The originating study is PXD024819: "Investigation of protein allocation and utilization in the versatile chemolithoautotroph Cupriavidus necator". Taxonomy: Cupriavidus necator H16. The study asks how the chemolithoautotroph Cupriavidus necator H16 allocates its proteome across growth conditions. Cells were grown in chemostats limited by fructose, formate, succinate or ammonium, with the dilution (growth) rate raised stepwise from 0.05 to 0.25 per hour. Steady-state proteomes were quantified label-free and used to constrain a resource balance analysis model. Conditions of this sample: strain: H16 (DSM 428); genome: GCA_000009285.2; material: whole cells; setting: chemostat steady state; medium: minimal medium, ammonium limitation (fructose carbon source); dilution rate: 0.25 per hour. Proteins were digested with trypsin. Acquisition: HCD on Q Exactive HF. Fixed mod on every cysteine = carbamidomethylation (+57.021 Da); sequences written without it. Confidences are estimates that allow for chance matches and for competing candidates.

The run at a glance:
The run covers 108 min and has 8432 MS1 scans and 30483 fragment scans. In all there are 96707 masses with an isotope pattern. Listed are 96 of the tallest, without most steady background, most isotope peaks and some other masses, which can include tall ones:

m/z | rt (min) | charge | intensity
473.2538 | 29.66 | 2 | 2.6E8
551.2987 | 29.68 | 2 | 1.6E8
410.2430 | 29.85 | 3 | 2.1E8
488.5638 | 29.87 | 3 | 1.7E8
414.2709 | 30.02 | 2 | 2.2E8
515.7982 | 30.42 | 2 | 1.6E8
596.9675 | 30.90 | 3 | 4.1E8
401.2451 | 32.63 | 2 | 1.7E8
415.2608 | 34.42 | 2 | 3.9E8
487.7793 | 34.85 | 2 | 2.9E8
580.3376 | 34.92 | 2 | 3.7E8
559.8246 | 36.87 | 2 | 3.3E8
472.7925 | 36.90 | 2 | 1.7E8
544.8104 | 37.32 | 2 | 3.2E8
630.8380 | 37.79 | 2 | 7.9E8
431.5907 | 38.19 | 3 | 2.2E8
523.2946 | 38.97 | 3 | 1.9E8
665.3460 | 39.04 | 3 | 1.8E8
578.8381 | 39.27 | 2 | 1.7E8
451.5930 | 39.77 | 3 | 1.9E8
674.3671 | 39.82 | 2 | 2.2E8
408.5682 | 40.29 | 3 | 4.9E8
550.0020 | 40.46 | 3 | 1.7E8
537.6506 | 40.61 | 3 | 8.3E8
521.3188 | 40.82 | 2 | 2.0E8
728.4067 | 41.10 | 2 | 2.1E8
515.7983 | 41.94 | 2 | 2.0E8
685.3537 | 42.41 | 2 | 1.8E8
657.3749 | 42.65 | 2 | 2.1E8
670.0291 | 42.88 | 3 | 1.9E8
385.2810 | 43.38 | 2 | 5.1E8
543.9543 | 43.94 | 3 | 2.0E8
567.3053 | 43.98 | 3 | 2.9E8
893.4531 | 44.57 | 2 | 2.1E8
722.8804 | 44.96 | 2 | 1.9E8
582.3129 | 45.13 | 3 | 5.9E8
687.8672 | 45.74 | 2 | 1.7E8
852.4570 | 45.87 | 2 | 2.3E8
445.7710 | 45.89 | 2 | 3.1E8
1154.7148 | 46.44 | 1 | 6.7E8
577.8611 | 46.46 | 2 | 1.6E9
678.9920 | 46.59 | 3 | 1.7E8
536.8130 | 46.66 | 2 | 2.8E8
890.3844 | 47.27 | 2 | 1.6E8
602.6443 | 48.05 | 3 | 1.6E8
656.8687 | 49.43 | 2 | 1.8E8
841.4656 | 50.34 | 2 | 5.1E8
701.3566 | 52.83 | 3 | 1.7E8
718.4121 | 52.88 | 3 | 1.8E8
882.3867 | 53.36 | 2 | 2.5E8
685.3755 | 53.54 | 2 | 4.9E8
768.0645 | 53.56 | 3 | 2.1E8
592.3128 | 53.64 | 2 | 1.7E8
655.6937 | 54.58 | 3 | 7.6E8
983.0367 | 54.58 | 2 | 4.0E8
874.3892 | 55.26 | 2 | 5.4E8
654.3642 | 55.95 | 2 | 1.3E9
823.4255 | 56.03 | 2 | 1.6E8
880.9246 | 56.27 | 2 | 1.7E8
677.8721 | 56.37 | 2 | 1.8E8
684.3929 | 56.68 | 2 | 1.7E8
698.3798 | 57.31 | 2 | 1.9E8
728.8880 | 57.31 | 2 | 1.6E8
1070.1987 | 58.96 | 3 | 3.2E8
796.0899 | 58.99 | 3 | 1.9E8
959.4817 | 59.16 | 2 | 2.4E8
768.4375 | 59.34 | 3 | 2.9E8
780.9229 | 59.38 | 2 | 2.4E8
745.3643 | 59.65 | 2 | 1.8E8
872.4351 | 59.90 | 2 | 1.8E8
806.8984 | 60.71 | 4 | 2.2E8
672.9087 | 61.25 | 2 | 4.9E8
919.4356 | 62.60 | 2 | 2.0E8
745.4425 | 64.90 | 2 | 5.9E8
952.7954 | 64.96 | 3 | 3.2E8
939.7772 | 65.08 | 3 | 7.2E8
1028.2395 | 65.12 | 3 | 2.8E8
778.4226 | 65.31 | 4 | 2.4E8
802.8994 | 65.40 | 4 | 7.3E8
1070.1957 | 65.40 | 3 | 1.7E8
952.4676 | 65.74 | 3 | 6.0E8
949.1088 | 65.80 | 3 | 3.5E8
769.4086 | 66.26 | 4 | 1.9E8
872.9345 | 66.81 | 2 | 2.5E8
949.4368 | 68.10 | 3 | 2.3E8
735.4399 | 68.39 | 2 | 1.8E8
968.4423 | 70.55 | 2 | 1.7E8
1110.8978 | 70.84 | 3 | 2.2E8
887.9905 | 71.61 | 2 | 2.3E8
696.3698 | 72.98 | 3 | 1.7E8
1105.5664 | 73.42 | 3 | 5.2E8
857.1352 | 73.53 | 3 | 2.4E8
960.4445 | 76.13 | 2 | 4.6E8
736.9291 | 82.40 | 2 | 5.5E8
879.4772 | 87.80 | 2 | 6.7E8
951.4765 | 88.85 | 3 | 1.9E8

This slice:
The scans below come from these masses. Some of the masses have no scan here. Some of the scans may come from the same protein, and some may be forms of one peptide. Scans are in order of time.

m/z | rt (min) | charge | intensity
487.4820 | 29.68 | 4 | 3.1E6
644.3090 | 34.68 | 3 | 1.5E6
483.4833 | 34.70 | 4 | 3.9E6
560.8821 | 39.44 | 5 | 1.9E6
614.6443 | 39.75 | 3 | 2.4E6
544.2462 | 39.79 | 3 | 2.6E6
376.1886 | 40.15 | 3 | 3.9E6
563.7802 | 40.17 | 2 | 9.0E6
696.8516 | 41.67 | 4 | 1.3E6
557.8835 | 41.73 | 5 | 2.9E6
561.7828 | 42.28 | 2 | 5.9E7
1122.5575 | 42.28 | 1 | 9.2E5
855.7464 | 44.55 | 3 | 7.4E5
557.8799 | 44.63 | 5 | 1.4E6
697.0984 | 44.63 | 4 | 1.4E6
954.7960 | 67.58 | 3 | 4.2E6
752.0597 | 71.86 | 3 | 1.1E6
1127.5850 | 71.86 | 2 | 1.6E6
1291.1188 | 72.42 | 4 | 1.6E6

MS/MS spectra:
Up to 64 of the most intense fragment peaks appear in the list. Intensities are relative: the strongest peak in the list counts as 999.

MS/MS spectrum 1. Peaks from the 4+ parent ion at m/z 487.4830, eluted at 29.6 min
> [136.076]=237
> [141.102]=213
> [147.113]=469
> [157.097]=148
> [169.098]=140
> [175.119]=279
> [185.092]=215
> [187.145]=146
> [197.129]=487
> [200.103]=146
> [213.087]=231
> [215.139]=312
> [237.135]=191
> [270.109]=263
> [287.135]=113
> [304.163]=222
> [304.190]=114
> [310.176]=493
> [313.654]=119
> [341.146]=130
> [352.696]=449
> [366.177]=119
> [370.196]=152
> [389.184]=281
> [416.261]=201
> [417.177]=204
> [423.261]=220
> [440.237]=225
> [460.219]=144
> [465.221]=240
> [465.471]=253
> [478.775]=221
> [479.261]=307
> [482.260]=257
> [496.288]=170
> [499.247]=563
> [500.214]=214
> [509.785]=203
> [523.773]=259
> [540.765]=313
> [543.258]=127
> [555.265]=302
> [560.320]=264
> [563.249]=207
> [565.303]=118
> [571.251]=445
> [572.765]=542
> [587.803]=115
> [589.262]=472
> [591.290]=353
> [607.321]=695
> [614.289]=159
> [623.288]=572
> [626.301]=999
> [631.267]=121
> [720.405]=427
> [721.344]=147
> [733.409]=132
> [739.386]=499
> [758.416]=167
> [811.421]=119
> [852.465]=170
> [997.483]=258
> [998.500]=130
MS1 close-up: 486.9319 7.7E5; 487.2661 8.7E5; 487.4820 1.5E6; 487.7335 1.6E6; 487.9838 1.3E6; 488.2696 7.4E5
Best candidate: APDGFTLTM[+15.9949]GENHHLYK 99%
Source protein: Urea ABC transporter substrate-binding protein (BJN34_05700, A0A1U9UKT3)
Fragment assignments:
immonium Y: 136.08
a2: 141.10
y1: 147.11
b2: 169.10
internal PDG: 270.11
y2: 310.18
b4: 341.15
internal PDGF: 417.18
y3: 423.26
y8++: 499.25
y9-CH4SO++: 540.77
y14+++: 555.27
y4: 560.32
b6-H2O: 571.25
y9++: 572.77
b6: 589.26
y10-CH4SO++: 591.29
y10-H2O++: 614.29
y10++: 623.29
y12-H2O++: 721.34
y6: 811.42
y8: 997.48

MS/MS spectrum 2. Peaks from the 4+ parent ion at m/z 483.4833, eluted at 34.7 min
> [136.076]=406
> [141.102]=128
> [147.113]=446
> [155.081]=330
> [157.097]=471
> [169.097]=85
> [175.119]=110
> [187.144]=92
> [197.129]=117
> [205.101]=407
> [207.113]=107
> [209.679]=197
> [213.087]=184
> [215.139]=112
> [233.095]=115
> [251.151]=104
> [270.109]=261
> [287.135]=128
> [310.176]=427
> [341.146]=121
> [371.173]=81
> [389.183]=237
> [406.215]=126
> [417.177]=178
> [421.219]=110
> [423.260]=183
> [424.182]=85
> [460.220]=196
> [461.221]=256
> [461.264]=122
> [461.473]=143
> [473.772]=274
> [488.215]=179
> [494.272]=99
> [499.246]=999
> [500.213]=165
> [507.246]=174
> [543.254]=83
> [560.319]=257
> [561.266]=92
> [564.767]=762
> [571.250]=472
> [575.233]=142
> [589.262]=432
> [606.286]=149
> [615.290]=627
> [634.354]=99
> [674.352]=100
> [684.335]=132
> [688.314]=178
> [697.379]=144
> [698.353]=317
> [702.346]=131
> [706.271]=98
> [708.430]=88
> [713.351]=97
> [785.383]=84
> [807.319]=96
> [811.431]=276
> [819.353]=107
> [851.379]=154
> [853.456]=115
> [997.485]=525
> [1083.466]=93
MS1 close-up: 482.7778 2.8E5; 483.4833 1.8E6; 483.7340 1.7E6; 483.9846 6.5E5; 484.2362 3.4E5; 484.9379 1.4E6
Relative to scan 1, the neutral mass is about 16.00 Da lighter. Shared peaks include scan 1's b4, b6, y1, y2, y3, y4, y8 and y8++. Moved by the same mass, divided by the ion's charge: that scan's y9++ to 564.77, y10++ to 615.29.
Best candidate: APDGFTLTMGENHHLYK 99%
Source protein: Urea ABC transporter substrate-binding protein (BJN34_05700, A0A1U9UKT3)
Fragment assignments:
immonium Y: 136.08
a2: 141.10
y1: 147.11
b2: 169.10
internal TL-CO: 187.14
internal TL-H2O: 197.13
internal TM-CO: 205.10
internal PD: 213.09
internal TL: 215.14
internal TM: 233.10
internal HL: 251.15
internal PDG: 270.11
y2: 310.18
b4: 341.15
y6++: 406.22
internal PDGF: 417.18
y3: 423.26
a5: 460.22
b5: 488.22
y8++: 499.25
y4: 560.32
a6: 561.27
y9++: 564.77
b6-H2O: 571.25
b6: 589.26
y10-H2O++: 606.29
y10++: 615.29
a7: 674.35
b7-H2O: 684.34
y5: 697.38
b7: 702.35
y12-H2O++: 713.35
b8-H2O: 785.38
y8: 997.49

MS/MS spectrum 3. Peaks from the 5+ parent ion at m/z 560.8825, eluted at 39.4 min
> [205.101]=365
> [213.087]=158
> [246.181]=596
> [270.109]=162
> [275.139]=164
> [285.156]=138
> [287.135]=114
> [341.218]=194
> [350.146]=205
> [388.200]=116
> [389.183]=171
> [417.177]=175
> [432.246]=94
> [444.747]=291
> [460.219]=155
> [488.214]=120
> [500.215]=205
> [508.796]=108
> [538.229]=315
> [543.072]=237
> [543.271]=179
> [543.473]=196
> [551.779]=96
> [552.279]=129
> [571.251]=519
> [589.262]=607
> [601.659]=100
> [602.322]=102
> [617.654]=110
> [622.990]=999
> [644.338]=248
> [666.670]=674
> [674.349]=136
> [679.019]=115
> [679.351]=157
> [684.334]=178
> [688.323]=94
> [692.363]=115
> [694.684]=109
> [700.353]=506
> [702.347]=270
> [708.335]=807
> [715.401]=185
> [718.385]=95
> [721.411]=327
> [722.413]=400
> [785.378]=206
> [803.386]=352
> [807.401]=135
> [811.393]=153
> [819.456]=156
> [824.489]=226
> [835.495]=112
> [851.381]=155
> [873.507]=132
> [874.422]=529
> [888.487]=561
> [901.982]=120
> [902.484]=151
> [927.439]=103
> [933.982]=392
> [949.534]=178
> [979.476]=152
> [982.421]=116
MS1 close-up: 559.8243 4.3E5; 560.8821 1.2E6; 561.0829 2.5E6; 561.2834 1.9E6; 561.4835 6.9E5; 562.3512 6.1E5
Against scan 2, this peptide measures about 869.47 Da heavier. Shared peaks include scan 2's b5, b6 and b7. Moved by the same mass, divided by the ion's charge: that scan's y8++ to 933.98 (y16++ here).
Best candidate: APDGFTLTMGENHHLYKPVM[+15.9949]IGEVK 90%
Source protein: Urea ABC transporter substrate-binding protein (BJN34_05700, A0A1U9UKT3)
Fragment assignments:
internal PD: 213.09
y2: 246.18
internal PDG: 270.11
internal PDGF: 417.18
y4: 432.25
y8++: 444.75
a5: 460.22
b5: 488.21
y9++: 508.80
b6-H2O: 571.25
b6: 589.26
y16+++: 622.99
y17+++: 666.67
y6-H2O: 674.35
b7-H2O: 684.33
y6: 692.36
y18+++: 700.35
b7: 702.35
y12++: 715.40
b8-H2O: 785.38
y8-CH4SO: 824.49
y8: 888.49
y16-CH4SO++: 901.98
y16-CH4SO++ M+1: 902.48
y16++: 933.98

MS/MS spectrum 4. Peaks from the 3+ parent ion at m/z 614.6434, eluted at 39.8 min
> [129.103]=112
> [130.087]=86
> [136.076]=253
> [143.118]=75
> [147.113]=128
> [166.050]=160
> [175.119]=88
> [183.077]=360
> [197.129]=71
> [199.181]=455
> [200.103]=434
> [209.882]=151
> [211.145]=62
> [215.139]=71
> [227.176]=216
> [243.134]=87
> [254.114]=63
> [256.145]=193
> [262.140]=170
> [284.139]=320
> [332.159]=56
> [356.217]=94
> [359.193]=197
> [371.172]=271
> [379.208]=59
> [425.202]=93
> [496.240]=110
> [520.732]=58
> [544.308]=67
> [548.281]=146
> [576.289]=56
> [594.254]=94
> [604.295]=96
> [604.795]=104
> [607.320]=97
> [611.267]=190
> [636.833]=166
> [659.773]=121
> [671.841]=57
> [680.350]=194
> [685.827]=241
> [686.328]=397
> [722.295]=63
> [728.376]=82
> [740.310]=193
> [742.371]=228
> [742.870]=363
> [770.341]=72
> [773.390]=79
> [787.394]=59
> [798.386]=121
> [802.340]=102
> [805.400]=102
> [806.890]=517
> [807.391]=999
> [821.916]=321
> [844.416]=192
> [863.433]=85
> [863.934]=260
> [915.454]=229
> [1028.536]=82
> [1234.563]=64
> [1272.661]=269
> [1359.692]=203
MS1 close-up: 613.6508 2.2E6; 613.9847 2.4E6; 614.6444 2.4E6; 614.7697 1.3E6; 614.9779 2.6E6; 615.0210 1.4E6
Best candidate: AQPWSPFIAGNEGKPDK 99%
Source protein: Urea ABC transporter substrate-binding protein (BJN34_05700, A0A1U9UKT3)
Fragment assignments:
y1-H2O: 129.10
y1-NH3: 130.09
y1: 147.11
b2-NH3: 183.08
b2: 200.10
y2: 262.14
internal SPF: 332.16
y3: 359.19
internal PWS: 371.17
y5: 544.31
y15+++: 548.28
y12++: 636.83
y13-NH3++: 671.84
y13++: 680.35
internal PWSPFI: 728.38
b14++: 742.37
b14++ M+1: 742.87
y14++: 773.39
y7: 787.39
y15++: 821.92
y8: 844.42
y9: 915.45
y10: 1028.54
y12: 1272.66
y13: 1359.69

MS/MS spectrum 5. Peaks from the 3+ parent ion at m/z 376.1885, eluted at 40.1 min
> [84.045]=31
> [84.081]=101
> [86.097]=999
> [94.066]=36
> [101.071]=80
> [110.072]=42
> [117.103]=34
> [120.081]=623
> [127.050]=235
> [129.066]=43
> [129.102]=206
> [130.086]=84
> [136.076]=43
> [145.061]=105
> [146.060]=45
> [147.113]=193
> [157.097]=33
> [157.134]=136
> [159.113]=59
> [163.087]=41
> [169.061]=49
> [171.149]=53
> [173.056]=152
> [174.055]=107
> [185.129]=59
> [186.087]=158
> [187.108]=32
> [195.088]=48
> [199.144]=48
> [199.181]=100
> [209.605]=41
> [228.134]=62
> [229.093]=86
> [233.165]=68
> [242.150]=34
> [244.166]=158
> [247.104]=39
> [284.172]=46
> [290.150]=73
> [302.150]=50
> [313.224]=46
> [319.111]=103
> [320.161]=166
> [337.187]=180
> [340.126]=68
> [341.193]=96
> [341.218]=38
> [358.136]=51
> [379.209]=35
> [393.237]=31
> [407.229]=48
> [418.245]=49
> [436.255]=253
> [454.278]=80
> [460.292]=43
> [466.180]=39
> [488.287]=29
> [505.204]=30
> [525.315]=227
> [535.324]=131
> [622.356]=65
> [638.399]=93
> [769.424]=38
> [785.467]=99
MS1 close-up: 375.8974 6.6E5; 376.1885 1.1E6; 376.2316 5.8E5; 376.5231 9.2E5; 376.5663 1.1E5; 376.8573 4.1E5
Best candidate: GDGQFSVVW[+3.9949]K 90%
Source protein: Urea ABC transporter substrate-binding protein (BJN34_05700, A0A1U9UKT3)
Fragment assignments:
immonium Q-NH3: 84.05
immonium K-NH3: 84.08
immonium Q: 101.07
immonium F: 120.08
y1-H2O: 129.10
y1-NH3: 130.09
a2: 145.06
y1: 147.11
b2: 173.06
y2-NH3: 320.16
y2: 337.19
b4-H2O: 340.13
b4: 358.14
y3-H2O: 418.25
y3: 436.26
b5: 505.20
y4: 535.32
y5: 622.36
y6: 769.42

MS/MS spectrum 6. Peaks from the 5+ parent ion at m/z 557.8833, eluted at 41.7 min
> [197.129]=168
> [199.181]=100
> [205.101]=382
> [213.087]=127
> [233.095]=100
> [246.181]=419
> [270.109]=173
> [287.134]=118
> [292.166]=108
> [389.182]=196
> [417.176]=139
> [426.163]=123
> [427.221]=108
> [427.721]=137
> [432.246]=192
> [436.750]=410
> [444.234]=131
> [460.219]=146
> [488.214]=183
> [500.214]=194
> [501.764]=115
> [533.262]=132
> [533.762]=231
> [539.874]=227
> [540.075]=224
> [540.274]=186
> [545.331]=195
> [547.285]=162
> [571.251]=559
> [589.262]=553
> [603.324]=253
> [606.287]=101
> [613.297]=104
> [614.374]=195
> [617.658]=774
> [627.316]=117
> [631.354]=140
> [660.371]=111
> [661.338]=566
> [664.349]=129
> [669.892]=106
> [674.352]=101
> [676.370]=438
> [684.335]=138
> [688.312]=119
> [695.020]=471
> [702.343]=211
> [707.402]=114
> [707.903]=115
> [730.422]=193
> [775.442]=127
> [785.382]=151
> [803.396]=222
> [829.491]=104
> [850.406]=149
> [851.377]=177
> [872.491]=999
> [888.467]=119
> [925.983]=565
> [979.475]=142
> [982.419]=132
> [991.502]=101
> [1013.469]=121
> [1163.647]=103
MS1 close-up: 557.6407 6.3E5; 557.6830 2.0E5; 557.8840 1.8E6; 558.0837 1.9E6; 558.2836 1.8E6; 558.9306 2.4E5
Best candidate: APDGFTLTMGENHHLYKPVMIGEVK as its M+1 isotope 99%
Source protein: Urea ABC transporter substrate-binding protein (BJN34_05700, A0A1U9UKT3)
Fragment assignments:
internal PV: 197.13
internal TM-CO: 205.10
internal PD: 213.09
internal TM: 233.10
y2: 246.18
internal PDG: 270.11
internal YK: 292.17
internal PDGF: 417.18
y4: 432.25
y8++: 436.75
a5: 460.22
b5: 488.21
y5: 545.33
b6-H2O: 571.25
b6: 589.26
y16+++: 617.66
internal PVMIGE: 627.32
y17+++: 661.34
a7: 674.35
y6: 676.37
b7-H2O: 684.34
y18+++: 695.02
b7: 702.34
y12++: 707.40
y12++ M+1: 707.90
y7: 775.44
b8-H2O: 785.38
b8: 803.40
y8: 872.49
y15-H2O++: 888.47
y16++: 925.98
y17++: 991.50
y10: 1163.65

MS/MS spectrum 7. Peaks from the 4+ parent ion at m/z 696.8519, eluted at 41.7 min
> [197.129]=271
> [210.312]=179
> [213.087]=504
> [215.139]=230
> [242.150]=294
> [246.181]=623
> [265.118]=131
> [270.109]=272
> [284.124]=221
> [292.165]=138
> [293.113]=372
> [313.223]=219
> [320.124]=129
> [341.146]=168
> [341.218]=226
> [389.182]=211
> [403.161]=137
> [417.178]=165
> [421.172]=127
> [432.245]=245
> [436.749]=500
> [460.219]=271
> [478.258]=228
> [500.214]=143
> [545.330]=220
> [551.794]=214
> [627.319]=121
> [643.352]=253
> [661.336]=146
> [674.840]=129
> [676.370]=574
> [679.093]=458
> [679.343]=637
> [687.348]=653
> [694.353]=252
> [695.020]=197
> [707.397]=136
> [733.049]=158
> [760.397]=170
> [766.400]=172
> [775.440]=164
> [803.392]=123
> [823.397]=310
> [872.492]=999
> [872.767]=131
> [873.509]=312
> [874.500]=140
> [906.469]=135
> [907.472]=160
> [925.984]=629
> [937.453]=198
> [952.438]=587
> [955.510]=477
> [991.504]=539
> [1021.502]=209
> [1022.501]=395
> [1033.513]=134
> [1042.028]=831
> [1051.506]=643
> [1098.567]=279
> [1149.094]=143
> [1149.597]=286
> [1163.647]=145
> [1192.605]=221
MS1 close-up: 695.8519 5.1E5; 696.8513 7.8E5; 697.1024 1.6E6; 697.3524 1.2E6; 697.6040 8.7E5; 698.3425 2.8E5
Compared with scan 3, this peptide measures about 16.00 Da lighter. Shared peaks include that scan's y2 and y4. Moved by the same mass, divided by the ion's charge: scan 3's y6 to 676.37, y8 to 872.49, y8++ to 436.75, y12++ to 707.40, y16++ to 925.98.
Best candidate: APDGFTLTMGENHHLYKPVMIGEVK 99%
Source protein: Urea ABC transporter substrate-binding protein (BJN34_05700, A0A1U9UKT3)
Fragment assignments:
y2: 246.18
internal PDG: 270.11
b3: 284.12
internal DGF: 320.12
b4: 341.15
internal PDGF: 417.18
internal DGFT: 421.17
y4: 432.25
y8++: 436.75
y5: 545.33
internal PVMIGE: 627.32
y17+++: 661.34
y6: 676.37
y24++++: 679.09
y24++++ M+1: 679.34
y18+++: 695.02
y12++: 707.40
y20+++: 766.40
y7: 775.44
b8: 803.39
y8: 872.49
y23+++: 872.77
y16++: 925.98
y17++: 991.50
y18-NH3++: 1033.51
y18++: 1042.03
y19++: 1098.57
y20++: 1149.09
y20++ M+1: 1149.60
y10: 1163.65

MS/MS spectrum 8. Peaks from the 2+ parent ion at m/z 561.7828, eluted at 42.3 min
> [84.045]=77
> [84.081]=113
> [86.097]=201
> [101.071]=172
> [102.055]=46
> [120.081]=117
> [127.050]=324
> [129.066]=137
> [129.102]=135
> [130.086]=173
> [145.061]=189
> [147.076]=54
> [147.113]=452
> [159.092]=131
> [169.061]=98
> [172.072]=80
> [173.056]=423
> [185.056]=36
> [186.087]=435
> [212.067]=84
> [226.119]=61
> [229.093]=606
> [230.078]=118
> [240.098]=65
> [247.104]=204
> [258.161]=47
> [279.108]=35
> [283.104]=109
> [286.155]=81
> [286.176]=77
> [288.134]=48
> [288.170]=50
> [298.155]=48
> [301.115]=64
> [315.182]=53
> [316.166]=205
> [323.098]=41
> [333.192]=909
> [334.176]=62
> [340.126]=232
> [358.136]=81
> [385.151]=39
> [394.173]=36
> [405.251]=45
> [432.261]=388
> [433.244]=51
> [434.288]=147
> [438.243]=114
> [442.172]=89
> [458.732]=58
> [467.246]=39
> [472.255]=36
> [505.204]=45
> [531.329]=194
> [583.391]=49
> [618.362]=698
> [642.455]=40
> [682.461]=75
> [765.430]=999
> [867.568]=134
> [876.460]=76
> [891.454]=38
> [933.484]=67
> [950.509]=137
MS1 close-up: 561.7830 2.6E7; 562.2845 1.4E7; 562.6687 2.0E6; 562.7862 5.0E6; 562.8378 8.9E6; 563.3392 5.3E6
Relative to scan 5, the neutral mass is about 3.99 Da lighter. Recurring here: that scan's b2, b4, b5 and y1. Shifted by that mass: scan 5's y2 to 333.19, y3 to 432.26, y4 to 531.33, y5 to 618.36, y6 to 765.43.
Best candidate: GDGQFSVVWK 99%
Source protein: Urea ABC transporter substrate-binding protein (BJN34_05700, A0A1U9UKT3)
Fragment assignments:
immonium Q-NH3: 84.05
immonium K-NH3: 84.08
immonium Q: 101.07
immonium F: 120.08
y1-H2O: 129.10
y1-NH3: 130.09
a2: 145.06
y1: 147.11
immonium W: 159.09
b2: 173.06
internal GQ: 186.09
b3-H2O: 212.07
b3: 230.08
internal VW-CO: 258.16
internal VW: 286.16
internal SVV: 286.18
internal DGQ: 301.12
y2-H2O: 315.18
y2-NH3: 316.17
y2: 333.19
internal FSV: 334.18
b4-H2O: 340.13
b4: 358.14
y3: 432.26
internal FSVV: 433.24
y7-H2O++: 438.24
y8-NH3++: 467.25
internal SVVW: 472.26
b5: 505.20
y4: 531.33
y5: 618.36
y6: 765.43
y7-NH3: 876.46
y8-NH3: 933.48
y8: 950.51

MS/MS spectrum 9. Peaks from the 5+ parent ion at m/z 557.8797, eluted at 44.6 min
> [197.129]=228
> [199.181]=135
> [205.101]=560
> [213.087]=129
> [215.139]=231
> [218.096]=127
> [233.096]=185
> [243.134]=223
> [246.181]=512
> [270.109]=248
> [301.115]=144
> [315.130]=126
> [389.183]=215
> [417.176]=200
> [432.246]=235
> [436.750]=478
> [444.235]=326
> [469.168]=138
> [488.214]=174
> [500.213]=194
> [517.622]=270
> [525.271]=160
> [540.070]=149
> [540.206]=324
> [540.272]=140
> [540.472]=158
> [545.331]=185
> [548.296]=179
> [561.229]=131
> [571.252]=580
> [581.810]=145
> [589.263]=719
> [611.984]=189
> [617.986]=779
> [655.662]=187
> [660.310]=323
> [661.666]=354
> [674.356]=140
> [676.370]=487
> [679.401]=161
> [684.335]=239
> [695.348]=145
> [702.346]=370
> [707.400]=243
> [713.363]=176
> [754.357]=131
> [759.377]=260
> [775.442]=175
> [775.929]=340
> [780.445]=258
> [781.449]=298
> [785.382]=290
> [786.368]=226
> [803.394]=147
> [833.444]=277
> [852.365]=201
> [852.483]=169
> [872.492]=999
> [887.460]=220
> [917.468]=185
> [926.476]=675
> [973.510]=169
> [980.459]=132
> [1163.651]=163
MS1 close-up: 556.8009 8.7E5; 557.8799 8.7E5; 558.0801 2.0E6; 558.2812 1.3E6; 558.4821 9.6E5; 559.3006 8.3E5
Relative to scan 7, this peptide measures about 0.98 Da heavier. Shared peaks include that scan's y4, y5, y6, y7, y8, y8++, y10 and y12++. Moved by the same mass, divided by the ion's charge: scan 7's y16++ to 926.48, y17+++ to 661.67, y18+++ to 695.35.
Best candidate: APDGFTLTMGEN[+0.9840]HHLYKPVMIGEVK 98%
Source protein: Urea ABC transporter substrate-binding protein (BJN34_05700, A0A1U9UKT3)
Fragment assignments:
internal PV: 197.13
internal TM-CO: 205.10
internal PD: 213.09
internal TL: 215.14
internal TM: 233.10
y2: 246.18
internal PDG: 270.11
internal PDGF: 417.18
y4: 432.25
y8++: 436.75
b5: 488.21
y13+++: 517.62
y5: 545.33
b6-H2O: 571.25
b6: 589.26
y16+++: 617.99
y17+++: 661.67
a7: 674.36
y6: 676.37
b7-H2O: 684.34
y18+++: 695.35
b7: 702.35
y12++: 707.40
y7: 775.44
y13++: 775.93
b21+++: 785.38
b8: 803.39
y14++: 833.44
y8: 872.49
y16-H2O++: 917.47
y16++: 926.48
y10: 1163.65

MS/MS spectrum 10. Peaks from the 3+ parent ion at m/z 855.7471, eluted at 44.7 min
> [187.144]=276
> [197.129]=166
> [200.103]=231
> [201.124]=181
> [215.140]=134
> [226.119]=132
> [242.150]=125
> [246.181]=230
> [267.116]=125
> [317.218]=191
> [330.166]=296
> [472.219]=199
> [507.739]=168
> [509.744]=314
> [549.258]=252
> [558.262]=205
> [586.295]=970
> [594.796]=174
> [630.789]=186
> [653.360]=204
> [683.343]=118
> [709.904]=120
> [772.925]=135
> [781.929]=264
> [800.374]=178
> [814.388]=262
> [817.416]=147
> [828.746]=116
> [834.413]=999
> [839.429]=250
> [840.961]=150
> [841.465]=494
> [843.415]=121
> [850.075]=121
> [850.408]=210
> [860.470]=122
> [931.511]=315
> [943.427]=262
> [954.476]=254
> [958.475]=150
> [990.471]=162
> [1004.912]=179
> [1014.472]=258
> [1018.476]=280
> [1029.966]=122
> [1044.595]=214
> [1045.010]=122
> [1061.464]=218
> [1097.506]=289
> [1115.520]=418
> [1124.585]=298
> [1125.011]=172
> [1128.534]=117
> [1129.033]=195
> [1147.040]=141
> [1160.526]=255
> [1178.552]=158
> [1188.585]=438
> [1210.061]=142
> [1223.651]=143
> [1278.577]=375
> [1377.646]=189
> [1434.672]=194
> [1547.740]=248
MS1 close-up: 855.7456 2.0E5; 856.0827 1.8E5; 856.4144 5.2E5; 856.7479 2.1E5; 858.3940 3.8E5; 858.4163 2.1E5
Best candidate: RVTNDPMEATYVGIHM[+15.9949]W[+31.9898]AQAVK 85%
Source protein: Urea ABC transporter substrate-binding protein (BJN34_05700, A0A1U9UKT3)
Fragment assignments:
internal AQ: 200.10
internal VT: 201.12
y2: 246.18
y3: 317.22
b8++: 472.22
b9++: 507.74
y8++: 509.74
b10-H2O++: 549.26
b10++: 558.26
b5: 586.30
y10++: 594.80
b11-H2O++: 630.79
b6: 683.34
b7: 814.39
y7-CH4SO: 817.42
p-CH4SO+++: 834.41
p-NH3+++: 850.08
p-NH3+++ M+1: 850.41
b8: 943.43
y8-CH4SO: 954.48
y17-CH4SO++: 958.48
y17++: 990.47
b9: 1014.47
y8: 1018.48
b10-H2O: 1097.51
b10: 1115.52
y10-CH4SO: 1124.59
b19++: 1125.01
b20++: 1160.53
y10: 1188.59
b21++: 1210.06
y11-CH4SO: 1223.65
b11: 1278.58
b12: 1377.65
b13: 1434.67
b14: 1547.74

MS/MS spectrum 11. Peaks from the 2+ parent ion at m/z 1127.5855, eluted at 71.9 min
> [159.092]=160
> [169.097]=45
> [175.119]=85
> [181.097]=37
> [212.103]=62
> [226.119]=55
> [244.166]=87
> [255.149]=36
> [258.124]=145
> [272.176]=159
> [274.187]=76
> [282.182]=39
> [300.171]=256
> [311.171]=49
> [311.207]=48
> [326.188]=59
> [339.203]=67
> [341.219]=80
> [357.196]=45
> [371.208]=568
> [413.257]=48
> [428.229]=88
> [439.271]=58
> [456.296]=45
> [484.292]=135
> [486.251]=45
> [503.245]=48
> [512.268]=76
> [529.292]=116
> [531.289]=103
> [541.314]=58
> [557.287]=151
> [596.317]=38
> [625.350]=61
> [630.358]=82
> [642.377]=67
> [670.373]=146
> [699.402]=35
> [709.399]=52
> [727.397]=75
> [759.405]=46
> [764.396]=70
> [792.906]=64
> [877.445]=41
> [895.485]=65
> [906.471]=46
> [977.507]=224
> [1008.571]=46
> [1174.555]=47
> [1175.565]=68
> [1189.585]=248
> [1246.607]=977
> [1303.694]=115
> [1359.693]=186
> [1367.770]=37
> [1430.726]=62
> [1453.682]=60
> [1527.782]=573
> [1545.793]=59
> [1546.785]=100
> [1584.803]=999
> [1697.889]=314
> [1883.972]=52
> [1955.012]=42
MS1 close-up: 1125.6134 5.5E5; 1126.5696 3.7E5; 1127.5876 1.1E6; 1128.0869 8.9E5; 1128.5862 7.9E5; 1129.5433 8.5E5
Best candidate: WLAWLGPAIGPDAFEVGAEVR 99%
Source protein: Purine nucleoside phosphorylase (H16_A1435, Q0KBQ1)
Fragment assignments:
immonium W: 159.09
internal PA: 169.10
y1: 175.12
internal GPA: 226.12
internal AW: 258.12
a2: 272.18
y2: 274.19
internal PAI: 282.18
b2: 300.17
internal LGPA: 339.20
b3: 371.21
internal AWLG: 428.23
internal LAWL: 484.29
a4: 529.29
y5: 531.29
b4: 557.29
y6: 630.36
a5: 642.38
b5: 670.37
a6: 699.40
b6: 727.40
y7: 759.41
y15++: 764.40
y16++: 792.91
b8: 895.49
y8: 906.47
y9: 977.51
b9: 1008.57
y11: 1189.59
y12: 1246.61
y13: 1359.69
y14: 1430.73
y15: 1527.78
y16: 1584.80
y17: 1697.89
y18: 1883.97
y19: 1955.01

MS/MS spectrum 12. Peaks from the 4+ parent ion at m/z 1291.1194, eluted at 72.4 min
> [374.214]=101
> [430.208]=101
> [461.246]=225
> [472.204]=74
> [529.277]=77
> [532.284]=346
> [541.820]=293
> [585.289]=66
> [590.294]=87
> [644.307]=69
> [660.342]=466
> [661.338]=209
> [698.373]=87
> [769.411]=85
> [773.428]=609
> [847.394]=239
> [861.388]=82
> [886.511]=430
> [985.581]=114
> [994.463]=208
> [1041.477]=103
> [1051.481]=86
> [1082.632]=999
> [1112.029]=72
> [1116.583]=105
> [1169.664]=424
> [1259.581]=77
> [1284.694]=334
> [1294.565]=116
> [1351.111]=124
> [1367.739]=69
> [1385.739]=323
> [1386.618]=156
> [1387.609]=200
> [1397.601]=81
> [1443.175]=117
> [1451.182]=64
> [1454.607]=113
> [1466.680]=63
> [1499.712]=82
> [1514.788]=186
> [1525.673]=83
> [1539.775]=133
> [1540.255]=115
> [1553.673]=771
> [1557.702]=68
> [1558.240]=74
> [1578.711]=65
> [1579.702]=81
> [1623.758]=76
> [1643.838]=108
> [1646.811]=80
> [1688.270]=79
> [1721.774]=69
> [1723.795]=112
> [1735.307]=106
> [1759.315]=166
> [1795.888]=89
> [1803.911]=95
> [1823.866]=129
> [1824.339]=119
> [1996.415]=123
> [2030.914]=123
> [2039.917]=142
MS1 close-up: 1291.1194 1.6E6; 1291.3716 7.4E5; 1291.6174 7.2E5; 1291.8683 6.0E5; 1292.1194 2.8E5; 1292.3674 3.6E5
Best candidate: no peptide assigned

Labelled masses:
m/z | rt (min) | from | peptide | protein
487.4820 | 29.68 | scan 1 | APDGFTLTM[+15.9949]GENHHLYK | Urea ABC transporter substrate-binding protein (A0A1U9UKT3)
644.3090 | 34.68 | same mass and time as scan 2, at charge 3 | APDGFTLTMGENHHLYK | Urea ABC transporter substrate-binding protein (A0A1U9UKT3)
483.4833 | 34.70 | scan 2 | APDGFTLTMGENHHLYK | Urea ABC transporter substrate-binding protein (A0A1U9UKT3)
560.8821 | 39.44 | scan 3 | APDGFTLTMGENHHLYKPVM[+15.9949]IGEVK | Urea ABC transporter substrate-binding protein (A0A1U9UKT3)
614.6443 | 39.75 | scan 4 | AQPWSPFIAGNEGKPDK | Urea ABC transporter substrate-binding protein (A0A1U9UKT3)
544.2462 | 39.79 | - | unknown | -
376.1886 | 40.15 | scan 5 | GDGQFSVVW[+3.9949]K | Urea ABC transporter substrate-binding protein (A0A1U9UKT3)
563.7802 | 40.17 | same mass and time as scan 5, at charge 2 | GDGQFSVVW[+3.9949]K | Urea ABC transporter substrate-binding protein (A0A1U9UKT3)
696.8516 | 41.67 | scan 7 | APDGFTLTMGENHHLYKPVMIGEVK | Urea ABC transporter substrate-binding protein (A0A1U9UKT3)
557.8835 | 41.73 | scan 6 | APDGFTLTMGENHHLYKPVMIGEVK as its M+1 isotope | Urea ABC transporter substrate-binding protein (A0A1U9UKT3)
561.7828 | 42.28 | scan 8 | GDGQFSVVWK | Urea ABC transporter substrate-binding protein (A0A1U9UKT3)
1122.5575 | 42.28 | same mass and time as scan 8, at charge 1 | GDGQFSVVWK | Urea ABC transporter substrate-binding protein (A0A1U9UKT3)
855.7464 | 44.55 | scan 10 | RVTNDPMEATYVGIHM[+15.9949]W[+31.9898]AQAVK | Urea ABC transporter substrate-binding protein (A0A1U9UKT3)
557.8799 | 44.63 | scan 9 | APDGFTLTMGEN[+0.9840]HHLYKPVMIGEVK | Urea ABC transporter substrate-binding protein (A0A1U9UKT3)
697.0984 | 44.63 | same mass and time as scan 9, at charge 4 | APDGFTLTMGEN[+0.9840]HHLYKPVMIGEVK | Urea ABC transporter substrate-binding protein (A0A1U9UKT3)
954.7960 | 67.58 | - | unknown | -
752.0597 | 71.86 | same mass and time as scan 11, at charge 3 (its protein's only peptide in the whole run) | WLAWLGPAIGPDAFEVGAEVR | Purine nucleoside phosphorylase (Q0KBQ1) (rests on one peptide)
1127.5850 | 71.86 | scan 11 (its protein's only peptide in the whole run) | WLAWLGPAIGPDAFEVGAEVR | Purine nucleoside phosphorylase (Q0KBQ1) (rests on one peptide)
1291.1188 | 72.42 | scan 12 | unknown | -

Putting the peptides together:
- Scans 1, 2, 3, 4, 5, 6, 7, 8, 9 and 10: 5 peptides of Urea ABC transporter substrate-binding protein (BJN34_05700, A0A1U9UKT3). These scans cover residues 317-338, 359-393 and 400-416 of its 418 residues.